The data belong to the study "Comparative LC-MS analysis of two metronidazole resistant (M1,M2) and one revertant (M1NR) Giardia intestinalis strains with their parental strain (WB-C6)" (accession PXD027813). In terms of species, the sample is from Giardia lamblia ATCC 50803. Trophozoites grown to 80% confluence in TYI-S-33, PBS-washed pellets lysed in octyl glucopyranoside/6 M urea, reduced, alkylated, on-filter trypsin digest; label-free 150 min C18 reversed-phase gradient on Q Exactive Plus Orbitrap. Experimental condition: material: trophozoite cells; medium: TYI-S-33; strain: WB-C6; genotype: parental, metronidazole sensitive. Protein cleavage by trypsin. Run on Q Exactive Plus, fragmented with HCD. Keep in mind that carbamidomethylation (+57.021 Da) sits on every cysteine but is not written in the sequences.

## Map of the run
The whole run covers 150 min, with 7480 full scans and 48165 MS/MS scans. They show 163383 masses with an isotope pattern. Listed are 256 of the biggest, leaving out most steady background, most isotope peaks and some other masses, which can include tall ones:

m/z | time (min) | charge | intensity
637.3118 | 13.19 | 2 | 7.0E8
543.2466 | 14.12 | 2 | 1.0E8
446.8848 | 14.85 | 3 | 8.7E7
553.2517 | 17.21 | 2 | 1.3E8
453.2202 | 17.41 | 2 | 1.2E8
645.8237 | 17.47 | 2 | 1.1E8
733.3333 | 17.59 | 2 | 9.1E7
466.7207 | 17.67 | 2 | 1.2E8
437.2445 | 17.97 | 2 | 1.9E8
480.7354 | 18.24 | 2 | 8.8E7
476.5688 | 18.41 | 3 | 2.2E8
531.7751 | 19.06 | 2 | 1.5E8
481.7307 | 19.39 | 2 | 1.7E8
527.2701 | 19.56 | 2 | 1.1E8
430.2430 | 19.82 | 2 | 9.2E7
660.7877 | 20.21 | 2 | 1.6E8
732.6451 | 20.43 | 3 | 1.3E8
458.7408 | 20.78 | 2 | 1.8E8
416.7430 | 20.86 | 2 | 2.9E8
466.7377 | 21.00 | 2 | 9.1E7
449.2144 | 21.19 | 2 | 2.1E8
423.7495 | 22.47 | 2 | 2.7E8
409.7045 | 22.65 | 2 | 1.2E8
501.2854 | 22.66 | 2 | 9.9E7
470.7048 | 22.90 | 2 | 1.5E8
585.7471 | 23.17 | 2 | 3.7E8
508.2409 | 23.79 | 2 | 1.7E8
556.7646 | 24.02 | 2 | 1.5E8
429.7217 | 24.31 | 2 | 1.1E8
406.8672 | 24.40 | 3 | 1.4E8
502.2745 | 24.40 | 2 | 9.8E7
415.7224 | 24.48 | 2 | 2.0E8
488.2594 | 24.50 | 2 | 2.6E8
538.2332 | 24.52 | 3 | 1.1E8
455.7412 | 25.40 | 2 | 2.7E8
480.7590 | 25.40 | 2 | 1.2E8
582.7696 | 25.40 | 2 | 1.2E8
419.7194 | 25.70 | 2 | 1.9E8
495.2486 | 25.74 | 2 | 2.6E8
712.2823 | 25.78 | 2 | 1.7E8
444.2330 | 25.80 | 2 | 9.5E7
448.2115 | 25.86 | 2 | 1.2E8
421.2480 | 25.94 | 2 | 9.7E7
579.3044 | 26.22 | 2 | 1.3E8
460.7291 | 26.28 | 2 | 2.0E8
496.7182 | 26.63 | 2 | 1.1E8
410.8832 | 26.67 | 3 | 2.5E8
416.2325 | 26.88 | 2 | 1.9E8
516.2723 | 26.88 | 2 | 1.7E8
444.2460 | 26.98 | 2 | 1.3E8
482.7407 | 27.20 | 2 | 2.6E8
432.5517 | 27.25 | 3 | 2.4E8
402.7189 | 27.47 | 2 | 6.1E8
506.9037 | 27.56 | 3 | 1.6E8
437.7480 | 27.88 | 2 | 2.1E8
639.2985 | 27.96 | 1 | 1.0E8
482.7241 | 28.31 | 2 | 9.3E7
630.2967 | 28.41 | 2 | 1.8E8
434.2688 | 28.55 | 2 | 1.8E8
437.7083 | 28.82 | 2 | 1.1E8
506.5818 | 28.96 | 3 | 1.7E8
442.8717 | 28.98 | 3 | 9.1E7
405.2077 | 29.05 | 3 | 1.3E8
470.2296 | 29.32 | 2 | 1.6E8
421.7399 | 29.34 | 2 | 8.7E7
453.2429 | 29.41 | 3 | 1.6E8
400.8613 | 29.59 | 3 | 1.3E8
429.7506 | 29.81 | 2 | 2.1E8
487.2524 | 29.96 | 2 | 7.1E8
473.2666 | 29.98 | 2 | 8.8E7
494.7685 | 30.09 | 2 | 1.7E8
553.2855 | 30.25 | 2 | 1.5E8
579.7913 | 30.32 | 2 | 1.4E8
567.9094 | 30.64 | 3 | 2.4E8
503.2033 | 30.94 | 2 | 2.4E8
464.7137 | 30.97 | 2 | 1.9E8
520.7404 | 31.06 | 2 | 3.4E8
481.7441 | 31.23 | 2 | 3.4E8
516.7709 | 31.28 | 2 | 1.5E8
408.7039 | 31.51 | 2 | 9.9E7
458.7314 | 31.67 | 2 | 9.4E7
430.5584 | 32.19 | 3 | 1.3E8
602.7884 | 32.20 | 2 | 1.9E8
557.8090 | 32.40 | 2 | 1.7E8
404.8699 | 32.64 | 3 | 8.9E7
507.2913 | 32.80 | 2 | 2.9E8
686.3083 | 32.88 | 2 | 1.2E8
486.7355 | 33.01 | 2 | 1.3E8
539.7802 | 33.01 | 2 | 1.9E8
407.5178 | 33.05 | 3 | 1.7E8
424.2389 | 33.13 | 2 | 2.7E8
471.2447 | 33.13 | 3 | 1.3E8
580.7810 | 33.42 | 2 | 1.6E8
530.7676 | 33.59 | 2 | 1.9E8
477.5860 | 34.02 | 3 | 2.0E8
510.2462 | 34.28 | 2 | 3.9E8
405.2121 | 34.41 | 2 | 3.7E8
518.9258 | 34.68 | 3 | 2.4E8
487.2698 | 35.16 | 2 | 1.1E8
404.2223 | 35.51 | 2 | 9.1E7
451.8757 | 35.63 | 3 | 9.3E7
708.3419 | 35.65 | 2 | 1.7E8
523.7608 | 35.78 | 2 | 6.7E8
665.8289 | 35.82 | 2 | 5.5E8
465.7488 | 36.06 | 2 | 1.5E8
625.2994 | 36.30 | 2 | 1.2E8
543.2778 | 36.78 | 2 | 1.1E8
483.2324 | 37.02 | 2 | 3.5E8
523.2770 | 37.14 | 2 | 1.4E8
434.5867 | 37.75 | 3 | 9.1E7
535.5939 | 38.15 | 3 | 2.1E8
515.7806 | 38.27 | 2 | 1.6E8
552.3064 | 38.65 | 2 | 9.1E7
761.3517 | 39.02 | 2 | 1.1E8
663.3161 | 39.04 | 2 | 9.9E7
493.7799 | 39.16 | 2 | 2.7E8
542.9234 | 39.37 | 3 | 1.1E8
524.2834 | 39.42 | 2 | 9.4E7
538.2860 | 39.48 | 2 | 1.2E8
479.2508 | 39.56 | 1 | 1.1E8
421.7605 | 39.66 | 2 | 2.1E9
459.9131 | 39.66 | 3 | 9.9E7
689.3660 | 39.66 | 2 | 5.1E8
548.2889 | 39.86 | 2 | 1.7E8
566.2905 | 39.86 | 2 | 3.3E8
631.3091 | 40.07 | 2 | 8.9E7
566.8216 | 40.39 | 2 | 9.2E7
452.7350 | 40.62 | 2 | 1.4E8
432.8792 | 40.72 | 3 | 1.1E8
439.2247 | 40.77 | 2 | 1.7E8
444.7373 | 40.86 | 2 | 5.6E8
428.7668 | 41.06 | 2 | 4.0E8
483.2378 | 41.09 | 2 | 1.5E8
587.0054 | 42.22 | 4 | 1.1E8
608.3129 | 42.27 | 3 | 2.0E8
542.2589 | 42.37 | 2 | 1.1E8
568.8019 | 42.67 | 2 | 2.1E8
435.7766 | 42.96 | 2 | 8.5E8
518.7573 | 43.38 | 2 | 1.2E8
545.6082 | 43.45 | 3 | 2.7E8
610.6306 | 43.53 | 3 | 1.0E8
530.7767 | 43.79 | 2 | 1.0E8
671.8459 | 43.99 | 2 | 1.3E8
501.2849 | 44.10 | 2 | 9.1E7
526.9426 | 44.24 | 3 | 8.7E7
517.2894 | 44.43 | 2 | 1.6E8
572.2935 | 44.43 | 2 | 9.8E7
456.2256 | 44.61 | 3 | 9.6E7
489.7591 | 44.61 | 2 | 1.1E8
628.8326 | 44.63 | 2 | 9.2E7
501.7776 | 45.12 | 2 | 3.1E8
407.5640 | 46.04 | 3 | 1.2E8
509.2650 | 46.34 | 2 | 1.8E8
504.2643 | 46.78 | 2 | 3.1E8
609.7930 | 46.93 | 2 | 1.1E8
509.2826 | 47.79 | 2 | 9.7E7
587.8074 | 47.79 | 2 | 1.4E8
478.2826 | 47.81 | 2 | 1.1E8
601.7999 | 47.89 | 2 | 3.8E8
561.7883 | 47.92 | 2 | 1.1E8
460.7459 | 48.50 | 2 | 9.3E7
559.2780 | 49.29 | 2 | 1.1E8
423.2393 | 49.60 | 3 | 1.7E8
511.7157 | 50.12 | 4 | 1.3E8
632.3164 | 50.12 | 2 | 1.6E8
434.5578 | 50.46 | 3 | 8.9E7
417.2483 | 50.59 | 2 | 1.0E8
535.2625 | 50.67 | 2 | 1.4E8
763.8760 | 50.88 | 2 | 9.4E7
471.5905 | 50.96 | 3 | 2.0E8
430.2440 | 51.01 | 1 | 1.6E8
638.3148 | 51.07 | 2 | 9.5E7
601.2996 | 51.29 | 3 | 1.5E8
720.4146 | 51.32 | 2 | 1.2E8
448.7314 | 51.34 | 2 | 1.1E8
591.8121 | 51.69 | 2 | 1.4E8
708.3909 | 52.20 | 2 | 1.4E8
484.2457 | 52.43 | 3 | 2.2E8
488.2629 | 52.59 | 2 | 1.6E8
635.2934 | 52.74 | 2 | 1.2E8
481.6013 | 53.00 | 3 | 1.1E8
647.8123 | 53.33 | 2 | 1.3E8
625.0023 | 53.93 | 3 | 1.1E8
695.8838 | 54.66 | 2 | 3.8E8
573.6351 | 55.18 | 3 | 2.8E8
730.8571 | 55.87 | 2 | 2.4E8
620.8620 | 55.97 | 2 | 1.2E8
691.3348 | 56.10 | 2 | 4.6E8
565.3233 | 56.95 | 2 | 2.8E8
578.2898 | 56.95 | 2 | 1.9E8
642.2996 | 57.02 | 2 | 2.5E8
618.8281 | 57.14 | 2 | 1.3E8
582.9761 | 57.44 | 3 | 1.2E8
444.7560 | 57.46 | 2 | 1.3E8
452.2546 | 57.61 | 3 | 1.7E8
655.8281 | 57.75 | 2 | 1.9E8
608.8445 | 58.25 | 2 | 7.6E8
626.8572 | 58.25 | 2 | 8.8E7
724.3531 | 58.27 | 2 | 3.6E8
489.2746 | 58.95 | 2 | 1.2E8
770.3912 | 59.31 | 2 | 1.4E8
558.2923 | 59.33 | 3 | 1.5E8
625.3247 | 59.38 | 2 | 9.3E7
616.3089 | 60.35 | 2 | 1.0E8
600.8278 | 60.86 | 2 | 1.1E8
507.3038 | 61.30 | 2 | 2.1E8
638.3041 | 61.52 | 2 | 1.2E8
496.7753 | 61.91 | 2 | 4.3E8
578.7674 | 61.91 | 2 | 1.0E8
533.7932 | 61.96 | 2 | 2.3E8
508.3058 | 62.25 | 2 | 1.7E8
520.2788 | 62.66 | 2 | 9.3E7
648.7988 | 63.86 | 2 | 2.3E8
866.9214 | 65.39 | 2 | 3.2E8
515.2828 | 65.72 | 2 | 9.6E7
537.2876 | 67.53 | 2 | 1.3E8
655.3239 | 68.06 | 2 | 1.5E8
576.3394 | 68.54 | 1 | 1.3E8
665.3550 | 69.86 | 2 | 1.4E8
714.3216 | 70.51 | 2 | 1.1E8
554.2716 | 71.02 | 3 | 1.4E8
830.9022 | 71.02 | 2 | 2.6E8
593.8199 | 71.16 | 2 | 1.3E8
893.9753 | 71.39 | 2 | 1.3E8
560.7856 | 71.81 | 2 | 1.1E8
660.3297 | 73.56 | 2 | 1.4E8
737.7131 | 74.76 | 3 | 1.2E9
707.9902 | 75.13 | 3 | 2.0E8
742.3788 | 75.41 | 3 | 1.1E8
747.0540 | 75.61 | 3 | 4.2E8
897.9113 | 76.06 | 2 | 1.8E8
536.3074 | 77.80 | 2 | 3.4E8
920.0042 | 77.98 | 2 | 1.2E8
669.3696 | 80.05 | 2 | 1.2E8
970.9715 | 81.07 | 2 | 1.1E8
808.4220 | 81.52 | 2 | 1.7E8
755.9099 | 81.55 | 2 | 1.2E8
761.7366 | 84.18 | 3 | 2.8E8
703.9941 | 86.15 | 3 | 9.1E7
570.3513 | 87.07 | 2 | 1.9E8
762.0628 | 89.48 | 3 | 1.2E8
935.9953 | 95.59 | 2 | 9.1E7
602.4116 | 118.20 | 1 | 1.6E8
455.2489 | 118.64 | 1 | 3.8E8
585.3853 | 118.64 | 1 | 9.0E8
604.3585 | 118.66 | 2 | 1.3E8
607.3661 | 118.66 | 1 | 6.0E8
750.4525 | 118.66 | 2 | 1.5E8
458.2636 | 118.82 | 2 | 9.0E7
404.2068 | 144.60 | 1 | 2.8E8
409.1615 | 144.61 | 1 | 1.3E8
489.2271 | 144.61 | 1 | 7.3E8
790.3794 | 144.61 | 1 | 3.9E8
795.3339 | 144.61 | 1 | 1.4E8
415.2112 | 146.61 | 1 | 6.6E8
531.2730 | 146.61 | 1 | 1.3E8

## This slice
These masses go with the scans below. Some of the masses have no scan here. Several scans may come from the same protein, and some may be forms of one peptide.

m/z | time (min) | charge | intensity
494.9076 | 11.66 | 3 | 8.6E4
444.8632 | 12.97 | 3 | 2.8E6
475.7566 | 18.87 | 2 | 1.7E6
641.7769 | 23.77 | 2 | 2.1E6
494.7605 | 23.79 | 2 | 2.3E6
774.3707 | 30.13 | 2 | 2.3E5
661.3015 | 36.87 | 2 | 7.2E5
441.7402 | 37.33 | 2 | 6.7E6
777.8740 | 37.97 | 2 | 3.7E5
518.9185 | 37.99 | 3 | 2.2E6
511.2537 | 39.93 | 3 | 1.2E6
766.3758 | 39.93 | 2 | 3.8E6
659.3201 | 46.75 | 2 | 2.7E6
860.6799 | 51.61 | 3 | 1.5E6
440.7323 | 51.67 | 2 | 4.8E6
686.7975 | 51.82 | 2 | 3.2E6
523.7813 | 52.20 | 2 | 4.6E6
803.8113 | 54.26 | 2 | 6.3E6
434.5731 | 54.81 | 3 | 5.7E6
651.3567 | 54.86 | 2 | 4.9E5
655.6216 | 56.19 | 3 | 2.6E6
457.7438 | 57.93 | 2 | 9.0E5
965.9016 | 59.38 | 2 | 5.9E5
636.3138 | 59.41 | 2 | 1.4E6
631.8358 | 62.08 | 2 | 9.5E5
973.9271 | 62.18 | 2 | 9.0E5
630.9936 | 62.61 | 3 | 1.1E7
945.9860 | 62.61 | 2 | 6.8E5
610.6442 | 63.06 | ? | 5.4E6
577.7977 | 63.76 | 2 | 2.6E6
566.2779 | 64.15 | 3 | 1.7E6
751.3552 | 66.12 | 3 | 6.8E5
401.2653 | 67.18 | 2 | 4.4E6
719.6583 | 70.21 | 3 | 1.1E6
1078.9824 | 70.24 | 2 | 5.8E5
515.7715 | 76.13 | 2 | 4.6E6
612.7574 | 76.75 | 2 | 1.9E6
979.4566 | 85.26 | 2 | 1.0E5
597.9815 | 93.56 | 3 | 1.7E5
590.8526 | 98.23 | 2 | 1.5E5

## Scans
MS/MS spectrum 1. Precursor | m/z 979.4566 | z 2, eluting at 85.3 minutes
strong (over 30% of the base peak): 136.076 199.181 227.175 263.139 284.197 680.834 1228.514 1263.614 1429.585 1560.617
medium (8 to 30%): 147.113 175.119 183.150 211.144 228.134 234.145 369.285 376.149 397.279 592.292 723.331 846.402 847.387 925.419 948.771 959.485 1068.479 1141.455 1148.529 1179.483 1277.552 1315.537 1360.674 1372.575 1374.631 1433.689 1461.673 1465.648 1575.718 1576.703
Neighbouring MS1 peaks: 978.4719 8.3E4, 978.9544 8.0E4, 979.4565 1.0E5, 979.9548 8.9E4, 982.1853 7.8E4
ID: IIGLMGGSSTDAMMGSCLR isolated at M+1
Reliability: very high
From: Kinase, SCY1 (GL50803_008805, A8BGL6)
Assigned peaks:
| m/z | ion |
|---|---|
| 1429.585 | y14 |
| 284.197 | b3 |
| 1560.617 | y15 |
| 199.181 | a2 |
| 1228.514 | y11 |
| 227.175 | b2 |
| 1372.575 | y13 |
| 369.285 | a4 |
| 592.292 | y5 |
| 175.119 | y1 |
| 925.419 | y8 |
| 397.279 | b4 |
| 723.331 | y6 |
| 1315.537 | y12 |

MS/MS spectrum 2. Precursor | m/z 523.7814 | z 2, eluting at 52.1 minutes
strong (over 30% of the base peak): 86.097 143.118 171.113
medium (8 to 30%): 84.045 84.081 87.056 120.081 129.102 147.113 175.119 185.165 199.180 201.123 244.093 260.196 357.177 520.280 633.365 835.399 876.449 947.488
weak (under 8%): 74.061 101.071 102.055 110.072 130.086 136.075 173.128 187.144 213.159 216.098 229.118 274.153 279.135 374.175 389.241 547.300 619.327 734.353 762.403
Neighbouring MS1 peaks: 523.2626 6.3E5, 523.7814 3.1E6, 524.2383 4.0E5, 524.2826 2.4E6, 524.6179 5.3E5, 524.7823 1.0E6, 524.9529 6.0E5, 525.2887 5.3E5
ID: VANEIMELK
Reliability: very high
From: Kinase, SCY1 (GL50803_008805, A8BGL6)
Assigned peaks:
| m/z | ion |
|---|---|
| 86.097 | L/I immonium |
| 143.118 | a2 |
| 171.113 | b2 |
| 876.449 | y7 |
| 129.102 | y1-H2O |
| 520.280 | y4 |
| 947.488 | y8 |
| 633.365 | y5 |
| 84.081 | K-NH3 immonium |
| 260.196 | y2 |
| 147.113 | y1 |
| 357.177 | internal NEI |
| 84.045 | E-H2O immonium |
| 87.056 | N immonium |
| 244.093 | internal NE |
| 102.055 | E immonium |
| 762.403 | y6 |
| 389.241 | y3 |
| 130.086 | y1-NH3 |
| 374.175 | internal EIM |
| 216.098 | internal NE-CO |

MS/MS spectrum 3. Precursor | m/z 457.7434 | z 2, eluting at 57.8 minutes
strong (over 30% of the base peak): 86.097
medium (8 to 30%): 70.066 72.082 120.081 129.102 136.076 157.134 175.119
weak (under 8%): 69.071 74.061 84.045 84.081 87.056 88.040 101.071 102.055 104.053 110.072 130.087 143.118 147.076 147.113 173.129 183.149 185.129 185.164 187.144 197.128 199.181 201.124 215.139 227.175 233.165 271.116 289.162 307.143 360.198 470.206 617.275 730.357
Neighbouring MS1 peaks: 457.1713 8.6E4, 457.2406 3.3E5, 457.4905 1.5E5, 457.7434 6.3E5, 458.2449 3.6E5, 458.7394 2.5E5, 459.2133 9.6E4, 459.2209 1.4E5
ID: LAIFYCK
Reliability: very high
From: Uncharacterized protein (GL50803_005615, A8BW31)
Assigned peaks:
| m/z | ion |
|---|---|
| 86.097 | L/I immonium |
| 120.081 | F immonium |
| 136.076 | Y immonium |
| 157.134 | a2 |
| 129.102 | y1-H2O |
| 185.129 | b2 |
| 84.081 | K-NH3 immonium |
| 147.113 | y1 |
| 307.143 | y2 |
| 617.275 | y4 |
| 470.206 | y3 |
| 130.087 | y1-NH3 |
| 730.357 | y5 |

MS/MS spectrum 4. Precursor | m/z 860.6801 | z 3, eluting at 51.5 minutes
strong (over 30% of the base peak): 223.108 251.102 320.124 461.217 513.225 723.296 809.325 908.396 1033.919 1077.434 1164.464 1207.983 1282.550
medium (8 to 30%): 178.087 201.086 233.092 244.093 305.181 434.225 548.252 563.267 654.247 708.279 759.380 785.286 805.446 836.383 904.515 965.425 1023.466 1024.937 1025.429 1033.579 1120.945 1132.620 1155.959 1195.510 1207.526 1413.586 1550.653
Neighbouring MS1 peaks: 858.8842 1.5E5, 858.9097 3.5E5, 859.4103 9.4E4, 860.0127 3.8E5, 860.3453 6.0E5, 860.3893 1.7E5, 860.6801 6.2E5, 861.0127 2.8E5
ID: YSSSSPCMQHMSTEELCEESAK isolated at M+2
Reliability: very high
From: Kinase, SCY1 (GL50803_008805, A8BGL6)
Assigned peaks:
| m/z | ion |
|---|---|
| 223.108 | a2 |
| 1033.919 | y17²⁺ |
| 1164.464 | y20²⁺ |
| 251.102 | b2 |
| 1282.550 | y11 |
| 1207.983 | y21²⁺ |
| 320.124 | b3-H2O |
| 1077.434 | y18²⁺ |
| 723.296 | y6 |
| 1413.586 | y12 |
| 233.092 | b2-H2O |
| 1120.945 | y19²⁺ |
| 305.181 | y3 |
| 1550.653 | y13 |
| 836.383 | y7 |
| 1195.510 | y10 |
| 1155.959 | y20-NH3²⁺ |
| 965.425 | y8 |
| 434.225 | y4 |
| 563.267 | y5 |
| 785.286 | internal PCMQHM |
| 654.247 | internal PCMQH |

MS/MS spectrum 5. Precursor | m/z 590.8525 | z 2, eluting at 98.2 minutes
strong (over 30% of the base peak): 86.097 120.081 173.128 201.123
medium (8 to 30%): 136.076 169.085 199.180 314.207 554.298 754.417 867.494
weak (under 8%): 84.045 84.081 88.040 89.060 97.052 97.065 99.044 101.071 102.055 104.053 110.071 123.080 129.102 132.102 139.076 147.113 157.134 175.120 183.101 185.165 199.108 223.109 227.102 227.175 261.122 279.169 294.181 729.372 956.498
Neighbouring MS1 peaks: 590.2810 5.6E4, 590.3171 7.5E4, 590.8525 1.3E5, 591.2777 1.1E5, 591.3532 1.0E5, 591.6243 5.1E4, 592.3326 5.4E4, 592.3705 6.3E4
ID: SLLISIPYFK
Reliability: very high
From: Zinc finger protein ZPR1 (GL50803_008842, A8BNL1)
Assigned peaks:
| m/z | ion |
|---|---|
| 86.097 | L/I immonium |
| 201.123 | b2 |
| 173.128 | a2 |
| 120.081 | F immonium |
| 554.298 | y4 |
| 314.207 | b3 |
| 199.180 | internal LL-CO |
| 754.417 | y6 |
| 136.076 | Y immonium |
| 867.494 | y7 |
| 294.181 | y2 |
| 147.113 | y1 |
| 129.102 | y1-H2O |
| 227.175 | internal LL |
| 261.122 | internal PY |
| 84.081 | K-NH3 immonium |

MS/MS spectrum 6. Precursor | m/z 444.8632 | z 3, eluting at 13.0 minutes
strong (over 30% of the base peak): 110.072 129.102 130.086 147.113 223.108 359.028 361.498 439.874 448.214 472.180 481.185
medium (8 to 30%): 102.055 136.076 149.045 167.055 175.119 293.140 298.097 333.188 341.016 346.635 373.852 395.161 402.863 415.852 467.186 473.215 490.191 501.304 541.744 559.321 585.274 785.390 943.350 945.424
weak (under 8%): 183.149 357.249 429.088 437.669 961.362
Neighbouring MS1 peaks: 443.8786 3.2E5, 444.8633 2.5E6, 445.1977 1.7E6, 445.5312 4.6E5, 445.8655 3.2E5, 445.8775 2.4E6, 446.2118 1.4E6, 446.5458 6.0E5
ID: SYHCSLHDASR
Reliability: very high
From: Copine I (GL50803_008903, A8BCG1)
Assigned peaks:
| m/z | ion |
|---|---|
| 110.072 | H immonium |
| 223.108 | a2 |
| 361.498 | y9³⁺ |
| 448.214 | y4 |
| 541.744 | y9²⁺ |
| 333.188 | y3 |
| 473.215 | y8²⁺ |
| 293.140 | y5²⁺ |
| 136.076 | Y immonium |
| 585.274 | y5 |
| 785.390 | y7 |
| 175.119 | y1 |
| 415.852 | y10³⁺ |
| 298.097 | internal HC |
| 945.424 | y8 |

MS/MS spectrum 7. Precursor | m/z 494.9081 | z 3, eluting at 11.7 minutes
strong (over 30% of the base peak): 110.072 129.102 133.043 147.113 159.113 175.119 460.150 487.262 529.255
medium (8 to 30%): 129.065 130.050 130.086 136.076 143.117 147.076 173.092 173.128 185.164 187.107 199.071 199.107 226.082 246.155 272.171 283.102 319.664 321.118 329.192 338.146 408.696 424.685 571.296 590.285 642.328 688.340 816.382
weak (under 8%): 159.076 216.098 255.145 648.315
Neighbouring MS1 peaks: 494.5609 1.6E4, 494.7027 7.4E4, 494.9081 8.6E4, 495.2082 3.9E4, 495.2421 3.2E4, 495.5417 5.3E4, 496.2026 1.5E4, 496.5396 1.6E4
ID: KADHEM(+15.99)LANANPR
Reliability: high
From: Kinase, SCY1 (GL50803_008805, A8BGL6)
Assigned peaks:
| m/z | ion |
|---|---|
| 110.072 | H immonium |
| 175.119 | y1 |
| 571.296 | y5 |
| 272.171 | y2 |
| 642.328 | y6 |
| 255.145 | y2-NH3 |

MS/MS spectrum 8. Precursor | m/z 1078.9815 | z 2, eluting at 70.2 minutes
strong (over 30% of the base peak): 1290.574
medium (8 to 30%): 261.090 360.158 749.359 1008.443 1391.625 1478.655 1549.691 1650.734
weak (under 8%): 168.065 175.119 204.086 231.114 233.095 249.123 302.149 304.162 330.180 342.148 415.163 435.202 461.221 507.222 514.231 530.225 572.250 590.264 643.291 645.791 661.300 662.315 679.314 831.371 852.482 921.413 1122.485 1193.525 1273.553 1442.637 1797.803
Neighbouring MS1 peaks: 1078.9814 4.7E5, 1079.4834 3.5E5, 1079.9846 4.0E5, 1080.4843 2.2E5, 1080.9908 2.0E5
ID: EMVFTASTPANSGDSNIMER
Reliability: very high
From: Kinase, SCY1 (GL50803_008805, A8BGL6)
Assigned peaks:
| m/z | ion |
|---|---|
| 1290.574 | y12 |
| 1478.655 | y14 |
| 261.090 | b2 |
| 1549.691 | y15 |
| 749.359 | y6 |
| 1391.625 | y13 |
| 360.158 | b3 |
| 1650.734 | y16 |
| 1008.443 | y9 |
| 435.202 | y3 |
| 1122.485 | y10 |
| 342.148 | b3-H2O |
| 1797.803 | y17 |
| 1273.553 | y12-NH3 |
| 661.300 | b6-H2O |
| 921.413 | y8 |
| 590.264 | b5-H2O |
| 645.791 | y12²⁺ |
| 175.119 | y1 |
| 233.095 | a2 |
| 507.222 | b4 |
| 304.162 | y2 |
| 679.314 | b6 |
| 1193.525 | y11 |
| 231.114 | internal MV |
| 249.123 | internal FT |

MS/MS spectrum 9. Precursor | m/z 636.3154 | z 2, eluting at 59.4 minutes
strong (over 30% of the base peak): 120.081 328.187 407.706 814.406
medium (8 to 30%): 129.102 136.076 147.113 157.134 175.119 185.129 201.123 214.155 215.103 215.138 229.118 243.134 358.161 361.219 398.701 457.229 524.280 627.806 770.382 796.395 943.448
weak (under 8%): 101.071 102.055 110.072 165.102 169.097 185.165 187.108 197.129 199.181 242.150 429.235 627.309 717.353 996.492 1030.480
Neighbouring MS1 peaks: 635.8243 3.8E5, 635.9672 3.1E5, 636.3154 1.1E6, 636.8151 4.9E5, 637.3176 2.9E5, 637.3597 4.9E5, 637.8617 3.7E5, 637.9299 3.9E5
ID: FQQCIVSSFR
Reliability: low
From: Zinc finger protein ZPR1 (GL50803_008842, A8BNL1), if the peptide is right
Assigned peaks:
| m/z | ion |
|---|---|
| 120.081 | F immonium |
| 175.119 | y1 |
| 627.806 | p-NH3²⁺ |
| 627.309 | p-H2O²⁺ |
| 101.071 | Q immonium |
| 996.492 | y8 |

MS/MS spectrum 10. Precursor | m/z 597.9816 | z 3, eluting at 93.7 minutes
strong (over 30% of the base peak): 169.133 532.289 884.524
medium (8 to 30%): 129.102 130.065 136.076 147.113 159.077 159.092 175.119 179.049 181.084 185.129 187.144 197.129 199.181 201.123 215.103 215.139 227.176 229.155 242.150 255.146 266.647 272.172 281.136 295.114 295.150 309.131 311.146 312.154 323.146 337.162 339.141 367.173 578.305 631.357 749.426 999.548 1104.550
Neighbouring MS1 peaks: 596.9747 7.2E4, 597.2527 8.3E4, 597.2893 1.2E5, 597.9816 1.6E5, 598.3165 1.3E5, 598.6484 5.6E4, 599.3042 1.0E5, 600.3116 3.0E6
ID: WSSLLVGLQEMADGKR isolated at M+2
Reliability: low
From: Zinc finger protein ZPR1 (GL50803_008842, A8BNL1), if the peptide is right
Assigned peaks:
| m/z | ion |
|---|---|
| 159.092 | W immonium |
| 175.119 | y1 |
| 1104.550 | y10 |

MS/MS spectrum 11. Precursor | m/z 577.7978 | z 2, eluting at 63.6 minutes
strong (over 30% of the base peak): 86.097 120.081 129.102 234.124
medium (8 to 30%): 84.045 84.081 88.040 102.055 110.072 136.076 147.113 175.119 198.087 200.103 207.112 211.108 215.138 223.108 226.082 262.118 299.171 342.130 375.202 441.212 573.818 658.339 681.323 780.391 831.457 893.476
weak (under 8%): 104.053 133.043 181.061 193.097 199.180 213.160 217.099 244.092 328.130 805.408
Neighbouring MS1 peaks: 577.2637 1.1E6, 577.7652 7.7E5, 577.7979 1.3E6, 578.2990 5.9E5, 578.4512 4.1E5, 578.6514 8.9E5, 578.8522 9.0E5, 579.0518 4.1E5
ID: NFLVSCLSSK
Reliability: moderate
From: Kinase, SCY1 (GL50803_008805, A8BGL6), if the peptide is right
Assigned peaks:
| m/z | ion |
|---|---|
| 86.097 | L/I immonium |
| 120.081 | F immonium |
| 234.124 | a2 |
| 129.102 | y1-H2O |
| 780.391 | y7 |
| 681.323 | y6 |
| 262.118 | b2 |
| 375.202 | b3 |
| 893.476 | y8 |
| 84.081 | K-NH3 immonium |
| 147.113 | y1 |
| 213.160 | internal LV |
| 133.043 | C(cam) immonium |

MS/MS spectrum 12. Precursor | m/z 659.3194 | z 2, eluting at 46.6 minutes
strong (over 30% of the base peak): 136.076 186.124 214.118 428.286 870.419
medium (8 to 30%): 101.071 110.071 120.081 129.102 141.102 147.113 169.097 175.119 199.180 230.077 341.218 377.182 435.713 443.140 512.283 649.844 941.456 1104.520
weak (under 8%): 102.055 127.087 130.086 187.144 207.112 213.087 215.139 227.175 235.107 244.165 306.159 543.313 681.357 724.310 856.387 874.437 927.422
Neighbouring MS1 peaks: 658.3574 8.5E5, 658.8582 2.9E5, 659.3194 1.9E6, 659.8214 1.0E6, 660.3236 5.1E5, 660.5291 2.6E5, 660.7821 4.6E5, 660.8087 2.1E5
ID: NVYAPDDDPALK
Reliability: very high
From: Zinc finger protein ZPR1 (GL50803_008842, A8BNL1)
Assigned peaks:
| m/z | ion |
|---|---|
| 186.124 | a2 |
| 214.118 | b2 |
| 870.419 | y8 |
| 428.286 | y4 |
| 136.076 | Y immonium |
| 377.182 | b3 |
| 1104.520 | y10 |
| 941.456 | y9 |
| 129.102 | y1-H2O |
| 435.713 | y8²⁺ |
| 169.097 | internal AP |
| 443.140 | internal PDDD |
| 147.113 | y1 |
| 141.102 | internal AP-CO |
| 207.112 | internal YA-CO |
| 543.313 | y5 |
| 235.107 | internal YA |
| 130.086 | y1-NH3 |
| 213.087 | internal PD |

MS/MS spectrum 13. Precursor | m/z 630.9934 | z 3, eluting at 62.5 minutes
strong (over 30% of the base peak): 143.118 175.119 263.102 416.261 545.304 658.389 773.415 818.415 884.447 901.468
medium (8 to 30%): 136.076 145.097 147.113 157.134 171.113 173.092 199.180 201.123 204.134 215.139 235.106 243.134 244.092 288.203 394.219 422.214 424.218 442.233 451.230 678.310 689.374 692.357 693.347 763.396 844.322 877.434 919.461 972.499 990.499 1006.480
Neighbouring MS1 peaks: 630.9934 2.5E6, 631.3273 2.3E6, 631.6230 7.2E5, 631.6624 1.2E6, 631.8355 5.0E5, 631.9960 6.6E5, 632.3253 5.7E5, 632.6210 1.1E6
ID: GINHPGLETAQDLEQIR
Reliability: very high
From: Kinase, SCY1 (GL50803_008805, A8BGL6)
Assigned peaks:
| m/z | ion |
|---|---|
| 773.415 | y6 |
| 901.468 | y7 |
| 545.304 | y4 |
| 658.389 | y5 |
| 143.118 | a2 |
| 175.119 | y1 |
| 818.415 | b8 |
| 416.261 | y3 |
| 884.447 | y7-NH3 |
| 919.461 | b9 |
| 288.203 | y2 |
| 990.499 | b10 |
| 689.374 | b7 |
| 442.233 | y7-H2O²⁺ |
| 422.214 | b4 |
| 171.113 | b2 |
| 451.230 | b9-H2O²⁺ |
| 243.134 | internal LE |
| 215.139 | internal LE-CO |
| 394.219 | a4 |
| 145.097 | internal TA-CO |
| 173.092 | internal TA |
| 244.092 | internal QD |
Probably co-isolated: AAIENACMILR/2 at m/z 631.32, with y5 692.357, y6 763.396, y7 877.434, y8 1006.480

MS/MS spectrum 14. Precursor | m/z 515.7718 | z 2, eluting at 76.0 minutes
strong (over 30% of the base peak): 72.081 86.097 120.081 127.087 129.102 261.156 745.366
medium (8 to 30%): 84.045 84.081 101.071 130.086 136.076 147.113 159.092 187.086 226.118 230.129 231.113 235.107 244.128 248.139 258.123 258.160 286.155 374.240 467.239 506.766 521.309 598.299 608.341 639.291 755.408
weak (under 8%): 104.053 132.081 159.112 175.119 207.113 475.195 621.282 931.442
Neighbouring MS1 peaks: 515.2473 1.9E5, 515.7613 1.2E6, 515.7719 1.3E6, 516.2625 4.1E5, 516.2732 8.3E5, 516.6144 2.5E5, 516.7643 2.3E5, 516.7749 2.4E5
ID: QFFSFINK
Reliability: very high
From: Kinase, SCY1 (GL50803_008805, A8BGL6)
Assigned peaks:
| m/z | ion |
|---|---|
| 120.081 | F immonium |
| 86.097 | L/I immonium |
| 129.102 | y1-H2O |
| 261.156 | y2 |
| 147.113 | y1 |
| 608.341 | y5 |
| 506.766 | p-H2O²⁺ |
| 84.081 | K-NH3 immonium |
| 248.139 | a2 |
| 755.408 | y6 |
| 84.045 | Q-NH3 immonium |
| 521.309 | y4 |
| 101.071 | a1 |
| 374.240 | y3 |
| 244.128 | y2-NH3 |
| 639.291 | b5-H2O |
| 258.123 | b2-H2O |
| 235.107 | internal FS |
| 130.086 | y1-NH3 |
| 207.113 | internal FS-CO |

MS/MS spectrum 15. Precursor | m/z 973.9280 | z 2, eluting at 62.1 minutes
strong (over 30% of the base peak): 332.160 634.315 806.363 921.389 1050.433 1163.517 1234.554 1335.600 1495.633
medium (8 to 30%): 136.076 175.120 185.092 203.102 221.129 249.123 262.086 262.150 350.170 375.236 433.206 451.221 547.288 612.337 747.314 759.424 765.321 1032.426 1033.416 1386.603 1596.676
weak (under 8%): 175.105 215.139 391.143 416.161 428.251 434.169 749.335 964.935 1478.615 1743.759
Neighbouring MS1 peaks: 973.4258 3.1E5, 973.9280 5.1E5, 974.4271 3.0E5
ID: TTFTCTAIEDGDSGDLSR isolated at M+1
Reliability: very high
From: Zinc finger protein ZPR1 (GL50803_008842, A8BNL1)
Assigned peaks:
| m/z | ion |
|---|---|
| 1050.433 | y10 |
| 1163.517 | y11 |
| 806.363 | y8 |
| 1335.600 | y13 |
| 1234.554 | y12 |
| 921.389 | y9 |
| 634.315 | y6 |
| 332.160 | b3-H2O |
| 1495.633 | y14 |
| 375.236 | y3 |
| 1596.676 | y15 |
| 203.102 | b2 |
| 249.123 | internal TF |
| 185.092 | b2-H2O |
| 1032.426 | y10-H2O |
| 433.206 | b4-H2O |
| 451.221 | b4 |
| 262.086 | internal TC |
| 175.120 | y1 |
| 765.321 | b7-H2O |
| 547.288 | y5 |
| 350.170 | b3 |
| 262.150 | y2 |
| 221.129 | internal TF-CO |
| 1033.416 | y10-NH3 |
| 175.105 | a2 |
| 749.335 | y7 |
| 1478.615 | y14-NH3 |
| 1743.759 | y16 |
| 434.169 | internal TCTA |

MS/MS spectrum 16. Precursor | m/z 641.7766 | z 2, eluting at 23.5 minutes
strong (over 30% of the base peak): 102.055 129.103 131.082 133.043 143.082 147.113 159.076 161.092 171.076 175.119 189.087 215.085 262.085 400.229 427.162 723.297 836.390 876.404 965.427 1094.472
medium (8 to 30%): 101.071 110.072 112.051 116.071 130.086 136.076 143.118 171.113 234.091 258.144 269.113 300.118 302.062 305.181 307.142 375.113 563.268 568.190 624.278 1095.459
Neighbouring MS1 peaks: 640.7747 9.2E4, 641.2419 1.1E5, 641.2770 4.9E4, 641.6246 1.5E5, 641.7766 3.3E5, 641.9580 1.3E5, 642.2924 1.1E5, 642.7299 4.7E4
ID: STEELCEESAK
Reliability: very high
From: Kinase, SCY1 (GL50803_008805, A8BGL6)
Assigned peaks:
| m/z | ion |
|---|---|
| 129.103 | y1-H2O |
| 171.076 | b2-H2O |
| 723.297 | y6 |
| 147.113 | y1 |
| 102.055 | E immonium |
| 836.390 | y7 |
| 189.087 | b2 |
| 161.092 | a2 |
| 1094.472 | y9 |
| 965.427 | y8 |
| 133.043 | C(cam) immonium |
| 300.118 | b3-H2O |
| 305.181 | y3 |
| 563.268 | y5 |
| 130.086 | y1-NH3 |

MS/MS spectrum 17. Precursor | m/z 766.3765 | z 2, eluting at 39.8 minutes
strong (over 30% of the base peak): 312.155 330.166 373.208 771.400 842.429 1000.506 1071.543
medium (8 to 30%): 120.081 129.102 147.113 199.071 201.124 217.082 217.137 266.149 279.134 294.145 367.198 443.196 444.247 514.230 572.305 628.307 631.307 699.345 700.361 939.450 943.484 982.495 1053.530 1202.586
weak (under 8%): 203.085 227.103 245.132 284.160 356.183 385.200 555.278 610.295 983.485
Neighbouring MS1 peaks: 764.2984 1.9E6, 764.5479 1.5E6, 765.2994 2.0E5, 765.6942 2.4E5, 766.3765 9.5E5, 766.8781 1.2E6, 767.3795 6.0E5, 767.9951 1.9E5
ID: ESLMAGTAAQQAPEK
Reliability: very high
From: Kinase, SCY1 (GL50803_008805, A8BGL6)
Assigned peaks:
| m/z | ion |
|---|---|
| 1000.506 | y10 |
| 373.208 | y3 |
| 1071.543 | y11 |
| 312.155 | b3-H2O |
| 330.166 | b3 |
| 842.429 | y8 |
| 771.400 | y7 |
| 444.247 | y4 |
| 1202.586 | y12 |
| 199.071 | b2-H2O |
| 943.484 | y9 |
| 217.082 | b2 |
| 700.361 | y6 |
| 147.113 | y1 |
| 443.196 | b4-H2O |
| 129.102 | y1-H2O |
| 572.305 | y5 |
| 982.495 | y10-H2O |
| 201.124 | internal SL |
| 1053.530 | y11-H2O |
| 217.137 | internal LM-CO |
| 514.230 | b5-H2O |
| 983.485 | y10-NH3 |
| 203.085 | internal MA |
| 245.132 | internal LM |
| 555.278 | y5-NH3 |
| 356.183 | y3-NH3 |
| 227.103 | internal PE |

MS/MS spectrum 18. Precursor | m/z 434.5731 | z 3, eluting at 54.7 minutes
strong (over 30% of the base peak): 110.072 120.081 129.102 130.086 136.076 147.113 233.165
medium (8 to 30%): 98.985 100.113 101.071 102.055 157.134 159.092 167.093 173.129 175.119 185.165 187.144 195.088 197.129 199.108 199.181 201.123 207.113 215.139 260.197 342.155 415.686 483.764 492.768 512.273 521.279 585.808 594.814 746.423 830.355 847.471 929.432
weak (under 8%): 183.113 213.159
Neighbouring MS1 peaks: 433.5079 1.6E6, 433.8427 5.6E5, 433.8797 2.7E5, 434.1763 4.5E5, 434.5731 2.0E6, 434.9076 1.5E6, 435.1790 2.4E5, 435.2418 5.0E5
ID: LFGHTCLNVIK
Reliability: very high
From: Kinase, SCY1 (GL50803_008805, A8BGL6)
Assigned peaks:
| m/z | ion |
|---|---|
| 120.081 | F immonium |
| 147.113 | y1 |
| 110.072 | H immonium |
| 129.102 | y1-H2O |
| 130.086 | y1-NH3 |
| 233.165 | a2 |
| 847.471 | y7 |
| 195.088 | internal GH |
| 492.768 | y8²⁺ |
| 594.814 | y10²⁺ |
| 260.197 | y2 |
| 512.273 | y9-H2O²⁺ |
| 483.764 | y8-H2O²⁺ |
| 521.279 | y9²⁺ |
| 585.808 | y10-H2O²⁺ |
| 342.155 | internal FGH |
| 185.165 | internal VI-CO |
| 746.423 | y6 |
| 167.093 | internal GH-CO |
| 213.159 | internal VI |

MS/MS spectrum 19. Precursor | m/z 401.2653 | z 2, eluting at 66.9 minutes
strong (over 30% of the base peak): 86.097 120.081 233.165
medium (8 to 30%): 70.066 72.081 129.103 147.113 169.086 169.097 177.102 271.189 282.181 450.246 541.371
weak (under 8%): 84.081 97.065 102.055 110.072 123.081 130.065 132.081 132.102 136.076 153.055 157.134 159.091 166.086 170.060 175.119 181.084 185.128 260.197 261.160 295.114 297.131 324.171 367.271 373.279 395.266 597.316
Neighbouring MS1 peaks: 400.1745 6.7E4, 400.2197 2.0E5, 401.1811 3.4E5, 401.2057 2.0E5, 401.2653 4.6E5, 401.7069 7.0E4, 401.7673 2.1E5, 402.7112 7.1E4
ID: FLPALLK
Reliability: high
From: Kinase, SCY1 (GL50803_008805, A8BGL6)
Assigned peaks:
| m/z | ion |
|---|---|
| 86.097 | L/I immonium |
| 120.081 | F immonium |
| 233.165 | a2 |
| 541.371 | y5 |
| 70.066 | P immonium |
| 282.181 | internal LPA |
| 271.189 | y5²⁺ |
| 147.113 | y1 |
| 169.097 | internal PA |
| 129.103 | y1-H2O |
| 84.081 | K-NH3 immonium |
| 157.134 | internal AL-CO |
| 261.160 | b2 |
| 260.197 | y2 |
| 395.266 | internal LPAL |
| 373.279 | y3 |
| 185.128 | internal AL |

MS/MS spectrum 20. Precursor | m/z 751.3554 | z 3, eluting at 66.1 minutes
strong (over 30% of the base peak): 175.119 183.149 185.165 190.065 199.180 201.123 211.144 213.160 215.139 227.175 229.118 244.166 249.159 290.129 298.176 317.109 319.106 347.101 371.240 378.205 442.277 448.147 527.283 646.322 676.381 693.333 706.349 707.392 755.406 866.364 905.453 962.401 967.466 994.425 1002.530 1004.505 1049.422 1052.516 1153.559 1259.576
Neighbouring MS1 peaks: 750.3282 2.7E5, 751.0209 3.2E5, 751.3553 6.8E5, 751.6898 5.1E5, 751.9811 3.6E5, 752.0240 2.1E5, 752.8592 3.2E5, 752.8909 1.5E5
ID: not identified

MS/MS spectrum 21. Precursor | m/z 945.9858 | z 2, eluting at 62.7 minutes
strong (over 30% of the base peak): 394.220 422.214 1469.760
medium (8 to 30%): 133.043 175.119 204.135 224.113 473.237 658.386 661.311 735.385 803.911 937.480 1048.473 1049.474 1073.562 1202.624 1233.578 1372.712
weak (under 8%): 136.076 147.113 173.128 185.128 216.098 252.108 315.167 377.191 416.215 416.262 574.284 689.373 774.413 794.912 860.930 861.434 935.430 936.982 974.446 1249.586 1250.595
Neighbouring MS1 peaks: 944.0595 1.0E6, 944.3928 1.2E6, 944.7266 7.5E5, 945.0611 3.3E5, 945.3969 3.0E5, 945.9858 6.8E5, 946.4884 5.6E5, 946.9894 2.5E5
The same neutral mass as scan 13, in a different charge state and at about the same time. Recurring here: that scan's b4, b7, y1, y3 and y5.
ID: GINHPGLETAQDLEQIR
Reliability: very high
From: Kinase, SCY1 (GL50803_008805, A8BGL6)
Assigned peaks:
| m/z | ion |
|---|---|
| 1469.760 | y13 |
| 394.220 | a4 |
| 422.214 | b4 |
| 937.480 | p-NH3²⁺ |
| 658.386 | y5 |
| 735.385 | y13²⁺ |
| 175.119 | y1 |
| 803.911 | y14²⁺ |
| 1073.562 | y9 |
| 1372.712 | y12 |
| 224.113 | internal NH-CO |
| 1233.578 | b12 |
| 794.912 | y14-H2O²⁺ |
| 861.434 | y15²⁺ 13C |
| 252.108 | internal NH |
| 936.982 | p-H2O²⁺ |
| 689.373 | b7 |
| 416.262 | y3 |
| 860.930 | y15²⁺ |

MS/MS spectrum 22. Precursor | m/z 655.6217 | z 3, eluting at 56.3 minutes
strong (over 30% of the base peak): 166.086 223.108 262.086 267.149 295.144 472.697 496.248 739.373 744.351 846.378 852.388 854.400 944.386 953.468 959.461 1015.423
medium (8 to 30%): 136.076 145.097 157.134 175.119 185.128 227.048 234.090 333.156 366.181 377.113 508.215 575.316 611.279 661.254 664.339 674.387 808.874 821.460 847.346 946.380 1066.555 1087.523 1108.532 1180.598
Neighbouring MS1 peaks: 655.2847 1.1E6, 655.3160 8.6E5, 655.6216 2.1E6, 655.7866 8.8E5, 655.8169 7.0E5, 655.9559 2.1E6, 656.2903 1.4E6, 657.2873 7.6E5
ID: TCSECFNLVDKDAYSR
Reliability: very high
From: Kinase, SCY1 (GL50803_008805, A8BGL6)
Assigned peaks:
| m/z | ion |
|---|---|
| 852.388 | y14²⁺ |
| 854.400 | y7 |
| 262.086 | b2 |
| 744.351 | y12²⁺ |
| 953.468 | y8 |
| 739.373 | y6 |
| 496.248 | y4 |
| 611.279 | y5 |
| 175.119 | y1 |
| 808.874 | y13²⁺ |
| 136.076 | Y immonium |
| 664.339 | y11²⁺ |
| 1180.598 | y10 |
| 234.090 | a2 |
| 1066.555 | y9 |
| 377.113 | internal CSE |

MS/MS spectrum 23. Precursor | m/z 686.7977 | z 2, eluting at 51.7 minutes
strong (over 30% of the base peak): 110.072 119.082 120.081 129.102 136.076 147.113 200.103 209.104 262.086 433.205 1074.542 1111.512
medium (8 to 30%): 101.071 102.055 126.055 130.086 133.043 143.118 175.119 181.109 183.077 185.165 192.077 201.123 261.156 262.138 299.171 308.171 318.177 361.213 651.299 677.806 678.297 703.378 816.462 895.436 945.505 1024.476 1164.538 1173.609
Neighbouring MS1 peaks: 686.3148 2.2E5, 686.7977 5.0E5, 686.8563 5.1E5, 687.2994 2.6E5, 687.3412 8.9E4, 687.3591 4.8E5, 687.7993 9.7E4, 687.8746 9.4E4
Relative to scan 22, this peptide measures about 592.26 Da lighter. The peaks in common include scan 22's b2. Shifted by that mass: that scan's y6 to 147.113 (y1 here), y7 to 262.138 (y2 here), y8 to 361.213 (y3 here).
ID: TCSECFNLVDK
Reliability: very high
From: Kinase, SCY1 (GL50803_008805, A8BGL6)
Assigned peaks:
| m/z | ion |
|---|---|
| 129.102 | y1-H2O |
| 120.081 | F immonium |
| 147.113 | y1 |
| 1111.512 | y9 |
| 262.086 | b2 |
| 262.138 | y2 |
| 1024.476 | y8 |
| 130.086 | y1-NH3 |
| 133.043 | C(cam) immonium |
| 895.436 | y7 |
| 102.055 | E immonium |
| 361.213 | y3 |

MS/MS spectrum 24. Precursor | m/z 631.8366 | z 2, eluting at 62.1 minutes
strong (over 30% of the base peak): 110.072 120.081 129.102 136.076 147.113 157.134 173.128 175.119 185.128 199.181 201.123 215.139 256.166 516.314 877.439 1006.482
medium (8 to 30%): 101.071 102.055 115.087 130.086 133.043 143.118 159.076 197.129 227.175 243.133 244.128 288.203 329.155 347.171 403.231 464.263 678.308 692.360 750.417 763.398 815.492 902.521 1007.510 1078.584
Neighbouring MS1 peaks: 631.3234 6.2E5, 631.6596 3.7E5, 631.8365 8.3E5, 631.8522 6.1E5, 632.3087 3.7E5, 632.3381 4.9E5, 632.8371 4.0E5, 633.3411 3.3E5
ID: no reliable match
A peptide near this m/z would explain some peaks: AAIENACMILR/2 at m/z 631.32, with y1 175.119, b3 256.166, y2 288.203, y5 692.360, y6 763.398, y7 877.439, y8 1006.482

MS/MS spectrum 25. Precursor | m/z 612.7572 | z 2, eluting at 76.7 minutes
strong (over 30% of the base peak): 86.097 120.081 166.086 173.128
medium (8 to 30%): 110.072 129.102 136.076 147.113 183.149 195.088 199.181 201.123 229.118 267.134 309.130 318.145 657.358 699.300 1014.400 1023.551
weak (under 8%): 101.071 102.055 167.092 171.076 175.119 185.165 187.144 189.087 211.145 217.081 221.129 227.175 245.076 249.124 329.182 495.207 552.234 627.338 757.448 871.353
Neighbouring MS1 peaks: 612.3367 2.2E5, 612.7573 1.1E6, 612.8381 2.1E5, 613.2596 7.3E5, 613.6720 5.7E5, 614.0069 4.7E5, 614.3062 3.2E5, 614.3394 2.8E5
ID: GHNWGFN(+0.98)GSTF
Reliability: high
From: L-dopachrome isomerase (GL50803_0012091, A8BFP4)
Assigned peaks:
| m/z | ion |
|---|---|
| 120.081 | F immonium |
| 166.086 | y1 |
| 267.134 | y2 |
| 195.088 | b2 |
| 309.130 | b3 |
| 699.300 | b6 |
| 110.072 | H immonium |
| 167.092 | a2 |
| 249.124 | y2-H2O |
| 495.207 | b4 |
| 871.353 | b8 |
| 552.234 | b5 |

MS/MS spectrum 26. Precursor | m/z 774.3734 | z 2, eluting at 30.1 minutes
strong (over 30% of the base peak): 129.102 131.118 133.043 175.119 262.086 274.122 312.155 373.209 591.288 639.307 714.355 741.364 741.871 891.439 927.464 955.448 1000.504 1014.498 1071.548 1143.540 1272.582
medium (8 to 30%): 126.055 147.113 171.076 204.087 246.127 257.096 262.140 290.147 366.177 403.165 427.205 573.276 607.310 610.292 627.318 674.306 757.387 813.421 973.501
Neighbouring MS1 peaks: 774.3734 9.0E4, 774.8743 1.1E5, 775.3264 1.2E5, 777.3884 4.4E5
Compared with scan 17, the neutral mass is about 15.99 Da heavier. The peaks in common include scan 17's y1, y3, y10 and y11.
ID: ESLM(+15.99)AGTAAQQAPEK
Reliability: high
From: Kinase, SCY1 (GL50803_008805, A8BGL6)
Assigned peaks:
| m/z | ion |
|---|---|
| 1272.582 | b13 |
| 129.102 | y1-H2O |
| 373.209 | y3 |
| 1071.548 | y11 |
| 1000.504 | y10 |
| 312.155 | b3-H2O |
| 147.113 | y1 |

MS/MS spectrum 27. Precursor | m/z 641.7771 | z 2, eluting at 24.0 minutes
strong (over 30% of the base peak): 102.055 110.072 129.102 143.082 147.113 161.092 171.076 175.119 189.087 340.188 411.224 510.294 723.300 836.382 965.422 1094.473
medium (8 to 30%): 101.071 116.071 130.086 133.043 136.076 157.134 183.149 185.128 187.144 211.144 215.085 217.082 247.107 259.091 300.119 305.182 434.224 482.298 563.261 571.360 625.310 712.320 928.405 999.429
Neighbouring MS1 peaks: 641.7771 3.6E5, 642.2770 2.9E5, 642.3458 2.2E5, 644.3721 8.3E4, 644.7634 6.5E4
The same precursor as scan 16. Recurring here: that scan's b2, y1, y3, y5, y6, y7, y8 and y9.
ID: STEELCEESAK
Reliability: very high
From: Kinase, SCY1 (GL50803_008805, A8BGL6)
Assigned peaks:
| m/z | ion |
|---|---|
| 129.102 | y1-H2O |
| 723.300 | y6 |
| 836.382 | y7 |
| 189.087 | b2 |
| 147.113 | y1 |
| 102.055 | E immonium |
| 161.092 | a2 |
| 171.076 | b2-H2O |
| 1094.473 | y9 |
| 965.422 | y8 |
| 300.119 | b3-H2O |
| 133.043 | C(cam) immonium |
| 130.086 | y1-NH3 |
| 305.182 | y3 |
| 563.261 | y5 |
| 434.224 | y4 |

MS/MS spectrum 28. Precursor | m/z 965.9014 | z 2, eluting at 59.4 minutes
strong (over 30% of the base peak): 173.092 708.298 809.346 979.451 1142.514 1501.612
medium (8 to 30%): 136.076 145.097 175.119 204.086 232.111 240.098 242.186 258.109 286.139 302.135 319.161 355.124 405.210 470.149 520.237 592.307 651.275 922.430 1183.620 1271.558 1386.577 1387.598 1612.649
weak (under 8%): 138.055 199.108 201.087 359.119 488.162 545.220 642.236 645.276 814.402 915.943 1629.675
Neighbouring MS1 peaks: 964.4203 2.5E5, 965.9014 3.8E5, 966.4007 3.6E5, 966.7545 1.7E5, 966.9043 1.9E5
ID: TAEQDDEYGLTGMDTER
Reliability: very high
From: Zinc finger protein ZPR1 (GL50803_008842, A8BNL1)
Assigned peaks:
| m/z | ion |
|---|---|
| 979.451 | y9 |
| 809.346 | y7 |
| 1142.514 | y10 |
| 708.298 | y6 |
| 1501.612 | y13 |
| 173.092 | b2 |
| 405.210 | y3 |
| 922.430 | y8 |
| 1271.558 | y11 |
| 1386.577 | y12 |
| 240.098 | internal EQ-H2O |
| 145.097 | a2 |
| 175.119 | y1 |
| 520.237 | y4 |
| 302.135 | b3 |
| 136.076 | Y immonium |
| 1612.649 | y14-NH3 |
| 258.109 | internal EQ |
| 651.275 | y5 |
| 1629.675 | y14 |
| 488.162 | internal EQDD |
| 545.220 | b5 |
| 359.119 | internal QDD |
| 642.236 | b6-H2O |
| 201.087 | internal AE |

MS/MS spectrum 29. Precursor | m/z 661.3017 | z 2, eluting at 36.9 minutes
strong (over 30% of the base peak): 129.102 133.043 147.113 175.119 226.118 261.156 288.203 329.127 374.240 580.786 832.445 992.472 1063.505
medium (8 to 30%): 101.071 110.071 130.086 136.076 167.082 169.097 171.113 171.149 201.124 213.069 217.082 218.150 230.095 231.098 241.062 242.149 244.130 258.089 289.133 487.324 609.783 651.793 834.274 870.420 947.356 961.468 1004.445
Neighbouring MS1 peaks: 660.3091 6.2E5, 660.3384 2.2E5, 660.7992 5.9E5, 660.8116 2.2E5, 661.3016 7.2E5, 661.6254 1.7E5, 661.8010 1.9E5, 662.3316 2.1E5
ID: CPACSEEILNK isolated at M+1
Reliability: very high
From: Zinc finger protein ZPR1 (GL50803_008842, A8BNL1)
Assigned peaks:
| m/z | ion |
|---|---|
| 129.102 | y1-H2O |
| 133.043 | a1 |
| 329.127 | b3 |
| 261.156 | y2 |
| 147.113 | y1 |
| 374.240 | y3 |
| 832.445 | y7 |
| 580.786 | y10²⁺ |
| 1063.505 | y9 |
| 992.472 | y8 |
| 130.086 | y1-NH3 |
| 834.274 | b7 |
| 651.793 | p-H2O²⁺ |
| 230.095 | a2 |
| 258.089 | b2 |
| 244.130 | y2-NH3 |
| 169.097 | internal PA |
| 947.356 | b8 |
| 217.082 | internal SE |
| 487.324 | y4 |

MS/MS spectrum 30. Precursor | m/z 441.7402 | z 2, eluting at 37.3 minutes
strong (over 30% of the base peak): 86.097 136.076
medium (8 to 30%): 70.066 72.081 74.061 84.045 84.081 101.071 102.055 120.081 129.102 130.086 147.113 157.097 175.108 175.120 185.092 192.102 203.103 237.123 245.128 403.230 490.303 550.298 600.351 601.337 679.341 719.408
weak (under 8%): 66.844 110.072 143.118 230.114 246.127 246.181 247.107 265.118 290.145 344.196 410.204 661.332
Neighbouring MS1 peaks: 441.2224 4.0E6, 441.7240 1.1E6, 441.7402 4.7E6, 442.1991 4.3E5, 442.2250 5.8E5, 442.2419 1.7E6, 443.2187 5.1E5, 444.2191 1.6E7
ID: YTQPFVK
Reliability: very high
From: Kinase, SCY1 (GL50803_008805, A8BGL6)
Assigned peaks:
| m/z | ion |
|---|---|
| 136.076 | Y immonium |
| 130.086 | y1-NH3 |
| 490.303 | y4 |
| 237.123 | a2 |
| 74.061 | T immonium |
| 72.081 | V immonium |
| 101.071 | Q immonium |
| 120.081 | F immonium |
| 147.113 | y1 |
| 129.102 | y1-H2O |
| 70.066 | P immonium |
| 84.045 | Q-NH3 immonium |
| 601.337 | y5-NH3 |
| 84.081 | K-NH3 immonium |
| 245.128 | internal PF |
| 719.408 | y6 |
| 246.181 | y2 |
| 265.118 | b2 |
| 344.196 | internal PFV |
| 247.107 | b2-H2O |
| 230.114 | internal TQ |

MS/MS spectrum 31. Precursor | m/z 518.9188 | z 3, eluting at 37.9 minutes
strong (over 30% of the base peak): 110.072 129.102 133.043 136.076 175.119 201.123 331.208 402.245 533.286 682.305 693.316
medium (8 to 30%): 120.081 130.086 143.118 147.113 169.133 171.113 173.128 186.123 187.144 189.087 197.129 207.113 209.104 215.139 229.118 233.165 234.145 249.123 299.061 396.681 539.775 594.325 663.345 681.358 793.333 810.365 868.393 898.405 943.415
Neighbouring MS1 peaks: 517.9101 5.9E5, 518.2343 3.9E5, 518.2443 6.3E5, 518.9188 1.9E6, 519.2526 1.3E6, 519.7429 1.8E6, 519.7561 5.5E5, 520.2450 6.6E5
ID: ETGKPVSYCMAGVR
Reliability: high
From: L-dopachrome isomerase (GL50803_0012091, A8BFP4)
Assigned peaks:
| m/z | ion |
|---|---|
| 136.076 | Y immonium |
| 533.286 | y5 |
| 402.245 | y4 |
| 133.043 | C(cam) immonium |
| 693.316 | y6 |
| 682.305 | b13-NH3²⁺ |
| 331.208 | y3 |
| 175.119 | y1 |
| 594.325 | b6-H2O |
| 681.358 | b7-H2O |
| 943.415 | y8 |

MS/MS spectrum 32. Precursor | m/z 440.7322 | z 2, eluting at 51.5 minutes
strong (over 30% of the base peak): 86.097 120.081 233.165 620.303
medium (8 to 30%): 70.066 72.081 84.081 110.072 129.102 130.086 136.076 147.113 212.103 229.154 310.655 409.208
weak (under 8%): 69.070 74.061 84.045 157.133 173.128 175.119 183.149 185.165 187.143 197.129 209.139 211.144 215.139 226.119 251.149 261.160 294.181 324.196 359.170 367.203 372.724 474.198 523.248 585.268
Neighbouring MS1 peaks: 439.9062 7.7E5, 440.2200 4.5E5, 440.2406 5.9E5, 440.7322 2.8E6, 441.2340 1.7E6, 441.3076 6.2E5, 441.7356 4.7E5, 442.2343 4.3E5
ID: FIPNFDK
Reliability: high
From: Kinase, SCY1 (GL50803_008805, A8BGL6)
Assigned peaks:
| m/z | ion |
|---|---|
| 86.097 | L/I immonium |
| 120.081 | F immonium |
| 233.165 | a2 |
| 620.303 | y5 |
| 70.066 | P immonium |
| 129.102 | y1-H2O |
| 84.081 | K-NH3 immonium |
| 147.113 | y1 |
| 310.655 | y5²⁺ |
| 212.103 | internal PN |
| 130.086 | y1-NH3 |
| 409.208 | y3 |
| 474.198 | internal PNFD |
| 261.160 | b2 |
| 359.170 | internal PNF |
| 523.248 | y4 |
| 211.144 | internal IP |
| 183.149 | internal IP-CO |

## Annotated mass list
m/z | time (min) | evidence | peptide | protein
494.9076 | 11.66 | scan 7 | KADHEM(+15.99)LANANPR | Kinase, SCY1 (A8BGL6)
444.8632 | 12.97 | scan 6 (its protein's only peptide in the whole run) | SYHCSLHDASR | Copine I (A8BCG1) (rests on one peptide)
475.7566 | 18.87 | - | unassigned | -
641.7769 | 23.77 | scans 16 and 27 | STEELCEESAK | Kinase, SCY1 (A8BGL6)
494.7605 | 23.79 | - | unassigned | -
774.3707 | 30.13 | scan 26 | ESLM(+15.99)AGTAAQQAPEK | Kinase, SCY1 (A8BGL6)
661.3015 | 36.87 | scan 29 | CPACSEEILNK isolated at M+1 | Zinc finger protein ZPR1 (A8BNL1)
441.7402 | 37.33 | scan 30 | YTQPFVK | Kinase, SCY1 (A8BGL6)
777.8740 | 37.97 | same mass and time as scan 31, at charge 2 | ETGKPVSYCMAGVR | L-dopachrome isomerase (A8BFP4)
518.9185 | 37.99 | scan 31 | ETGKPVSYCMAGVR | L-dopachrome isomerase (A8BFP4)
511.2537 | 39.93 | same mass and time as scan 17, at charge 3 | ESLMAGTAAQQAPEK | Kinase, SCY1 (A8BGL6)
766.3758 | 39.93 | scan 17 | ESLMAGTAAQQAPEK | Kinase, SCY1 (A8BGL6)
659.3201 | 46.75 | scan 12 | NVYAPDDDPALK | Zinc finger protein ZPR1 (A8BNL1)
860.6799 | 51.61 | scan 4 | YSSSSPCMQHMSTEELCEESAK isolated at M+2 | Kinase, SCY1 (A8BGL6)
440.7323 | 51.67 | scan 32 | FIPNFDK | Kinase, SCY1 (A8BGL6)
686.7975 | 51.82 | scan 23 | TCSECFNLVDK | Kinase, SCY1 (A8BGL6)
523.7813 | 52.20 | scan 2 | VANEIMELK | Kinase, SCY1 (A8BGL6)
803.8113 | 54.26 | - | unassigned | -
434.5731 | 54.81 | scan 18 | LFGHTCLNVIK | Kinase, SCY1 (A8BGL6)
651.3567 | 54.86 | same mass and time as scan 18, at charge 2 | LFGHTCLNVIK | Kinase, SCY1 (A8BGL6)
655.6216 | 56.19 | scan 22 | TCSECFNLVDKDAYSR | Kinase, SCY1 (A8BGL6)
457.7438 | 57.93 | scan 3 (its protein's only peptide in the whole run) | LAIFYCK | Uncharacterized protein (A8BW31) (rests on one peptide)
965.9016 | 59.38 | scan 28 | TAEQDDEYGLTGMDTER | Zinc finger protein ZPR1 (A8BNL1)
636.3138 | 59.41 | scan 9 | FQQCIVSSFR (only a guess) | Zinc finger protein ZPR1 (A8BNL1), if the peptide is right
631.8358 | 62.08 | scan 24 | unassigned | -
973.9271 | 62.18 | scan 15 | TTFTCTAIEDGDSGDLSR isolated at M+1 | Zinc finger protein ZPR1 (A8BNL1)
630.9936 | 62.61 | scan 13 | GINHPGLETAQDLEQIR | Kinase, SCY1 (A8BGL6)
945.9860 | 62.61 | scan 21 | GINHPGLETAQDLEQIR | Kinase, SCY1 (A8BGL6)
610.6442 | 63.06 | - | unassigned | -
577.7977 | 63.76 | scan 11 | NFLVSCLSSK (uncertain) | Kinase, SCY1 (A8BGL6), if the peptide is right
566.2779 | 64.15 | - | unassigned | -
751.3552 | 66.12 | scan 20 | unassigned | -
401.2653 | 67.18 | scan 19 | FLPALLK | Kinase, SCY1 (A8BGL6)
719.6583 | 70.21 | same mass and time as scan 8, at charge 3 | EMVFTASTPANSGDSNIMER | Kinase, SCY1 (A8BGL6)
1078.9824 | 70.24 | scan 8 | EMVFTASTPANSGDSNIMER | Kinase, SCY1 (A8BGL6)
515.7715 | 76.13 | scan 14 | QFFSFINK | Kinase, SCY1 (A8BGL6)
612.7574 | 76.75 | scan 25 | GHNWGFN(+0.98)GSTF | L-dopachrome isomerase (A8BFP4)
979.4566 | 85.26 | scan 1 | IIGLMGGSSTDAMMGSCLR isolated at M+1 | Kinase, SCY1 (A8BGL6)
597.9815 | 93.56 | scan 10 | WSSLLVGLQEMADGKR isolated at M+2 (only a guess) | Zinc finger protein ZPR1 (A8BNL1), if the peptide is right
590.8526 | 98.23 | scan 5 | SLLISIPYFK | Zinc finger protein ZPR1 (A8BNL1)

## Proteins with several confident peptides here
- Scans 1, 2, 4, 7, 8, 13, 14, 16, 17, 18, 19, 21, 22, 23, 26, 27, 30 and 32: 15 peptides of Kinase, SCY1 (GL50803_008805, A8BGL6). These scans cover residues 82-89, 132-142, 144-156, 278-299, 378-386, 388-407, 531-537, 617-631, 643-649, 655-673, 732-755 and 757-772 of its 936 residues. Scan 11 may belong here too.
- Scans 5, 12, 15, 28 and 29: 5 peptides of Zinc finger protein ZPR1 (GL50803_008842, A8BNL1). These scans cover residues 275-295, 327-344, 439-450 and 457-473 of its 476 residues. Scans 9 and 10 may belong here too.
- Scans 25 and 31: 2 peptides of L-dopachrome isomerase (GL50803_0012091, A8BFP4). These scans cover residues 31-44 and 104-114 of its 114 residues.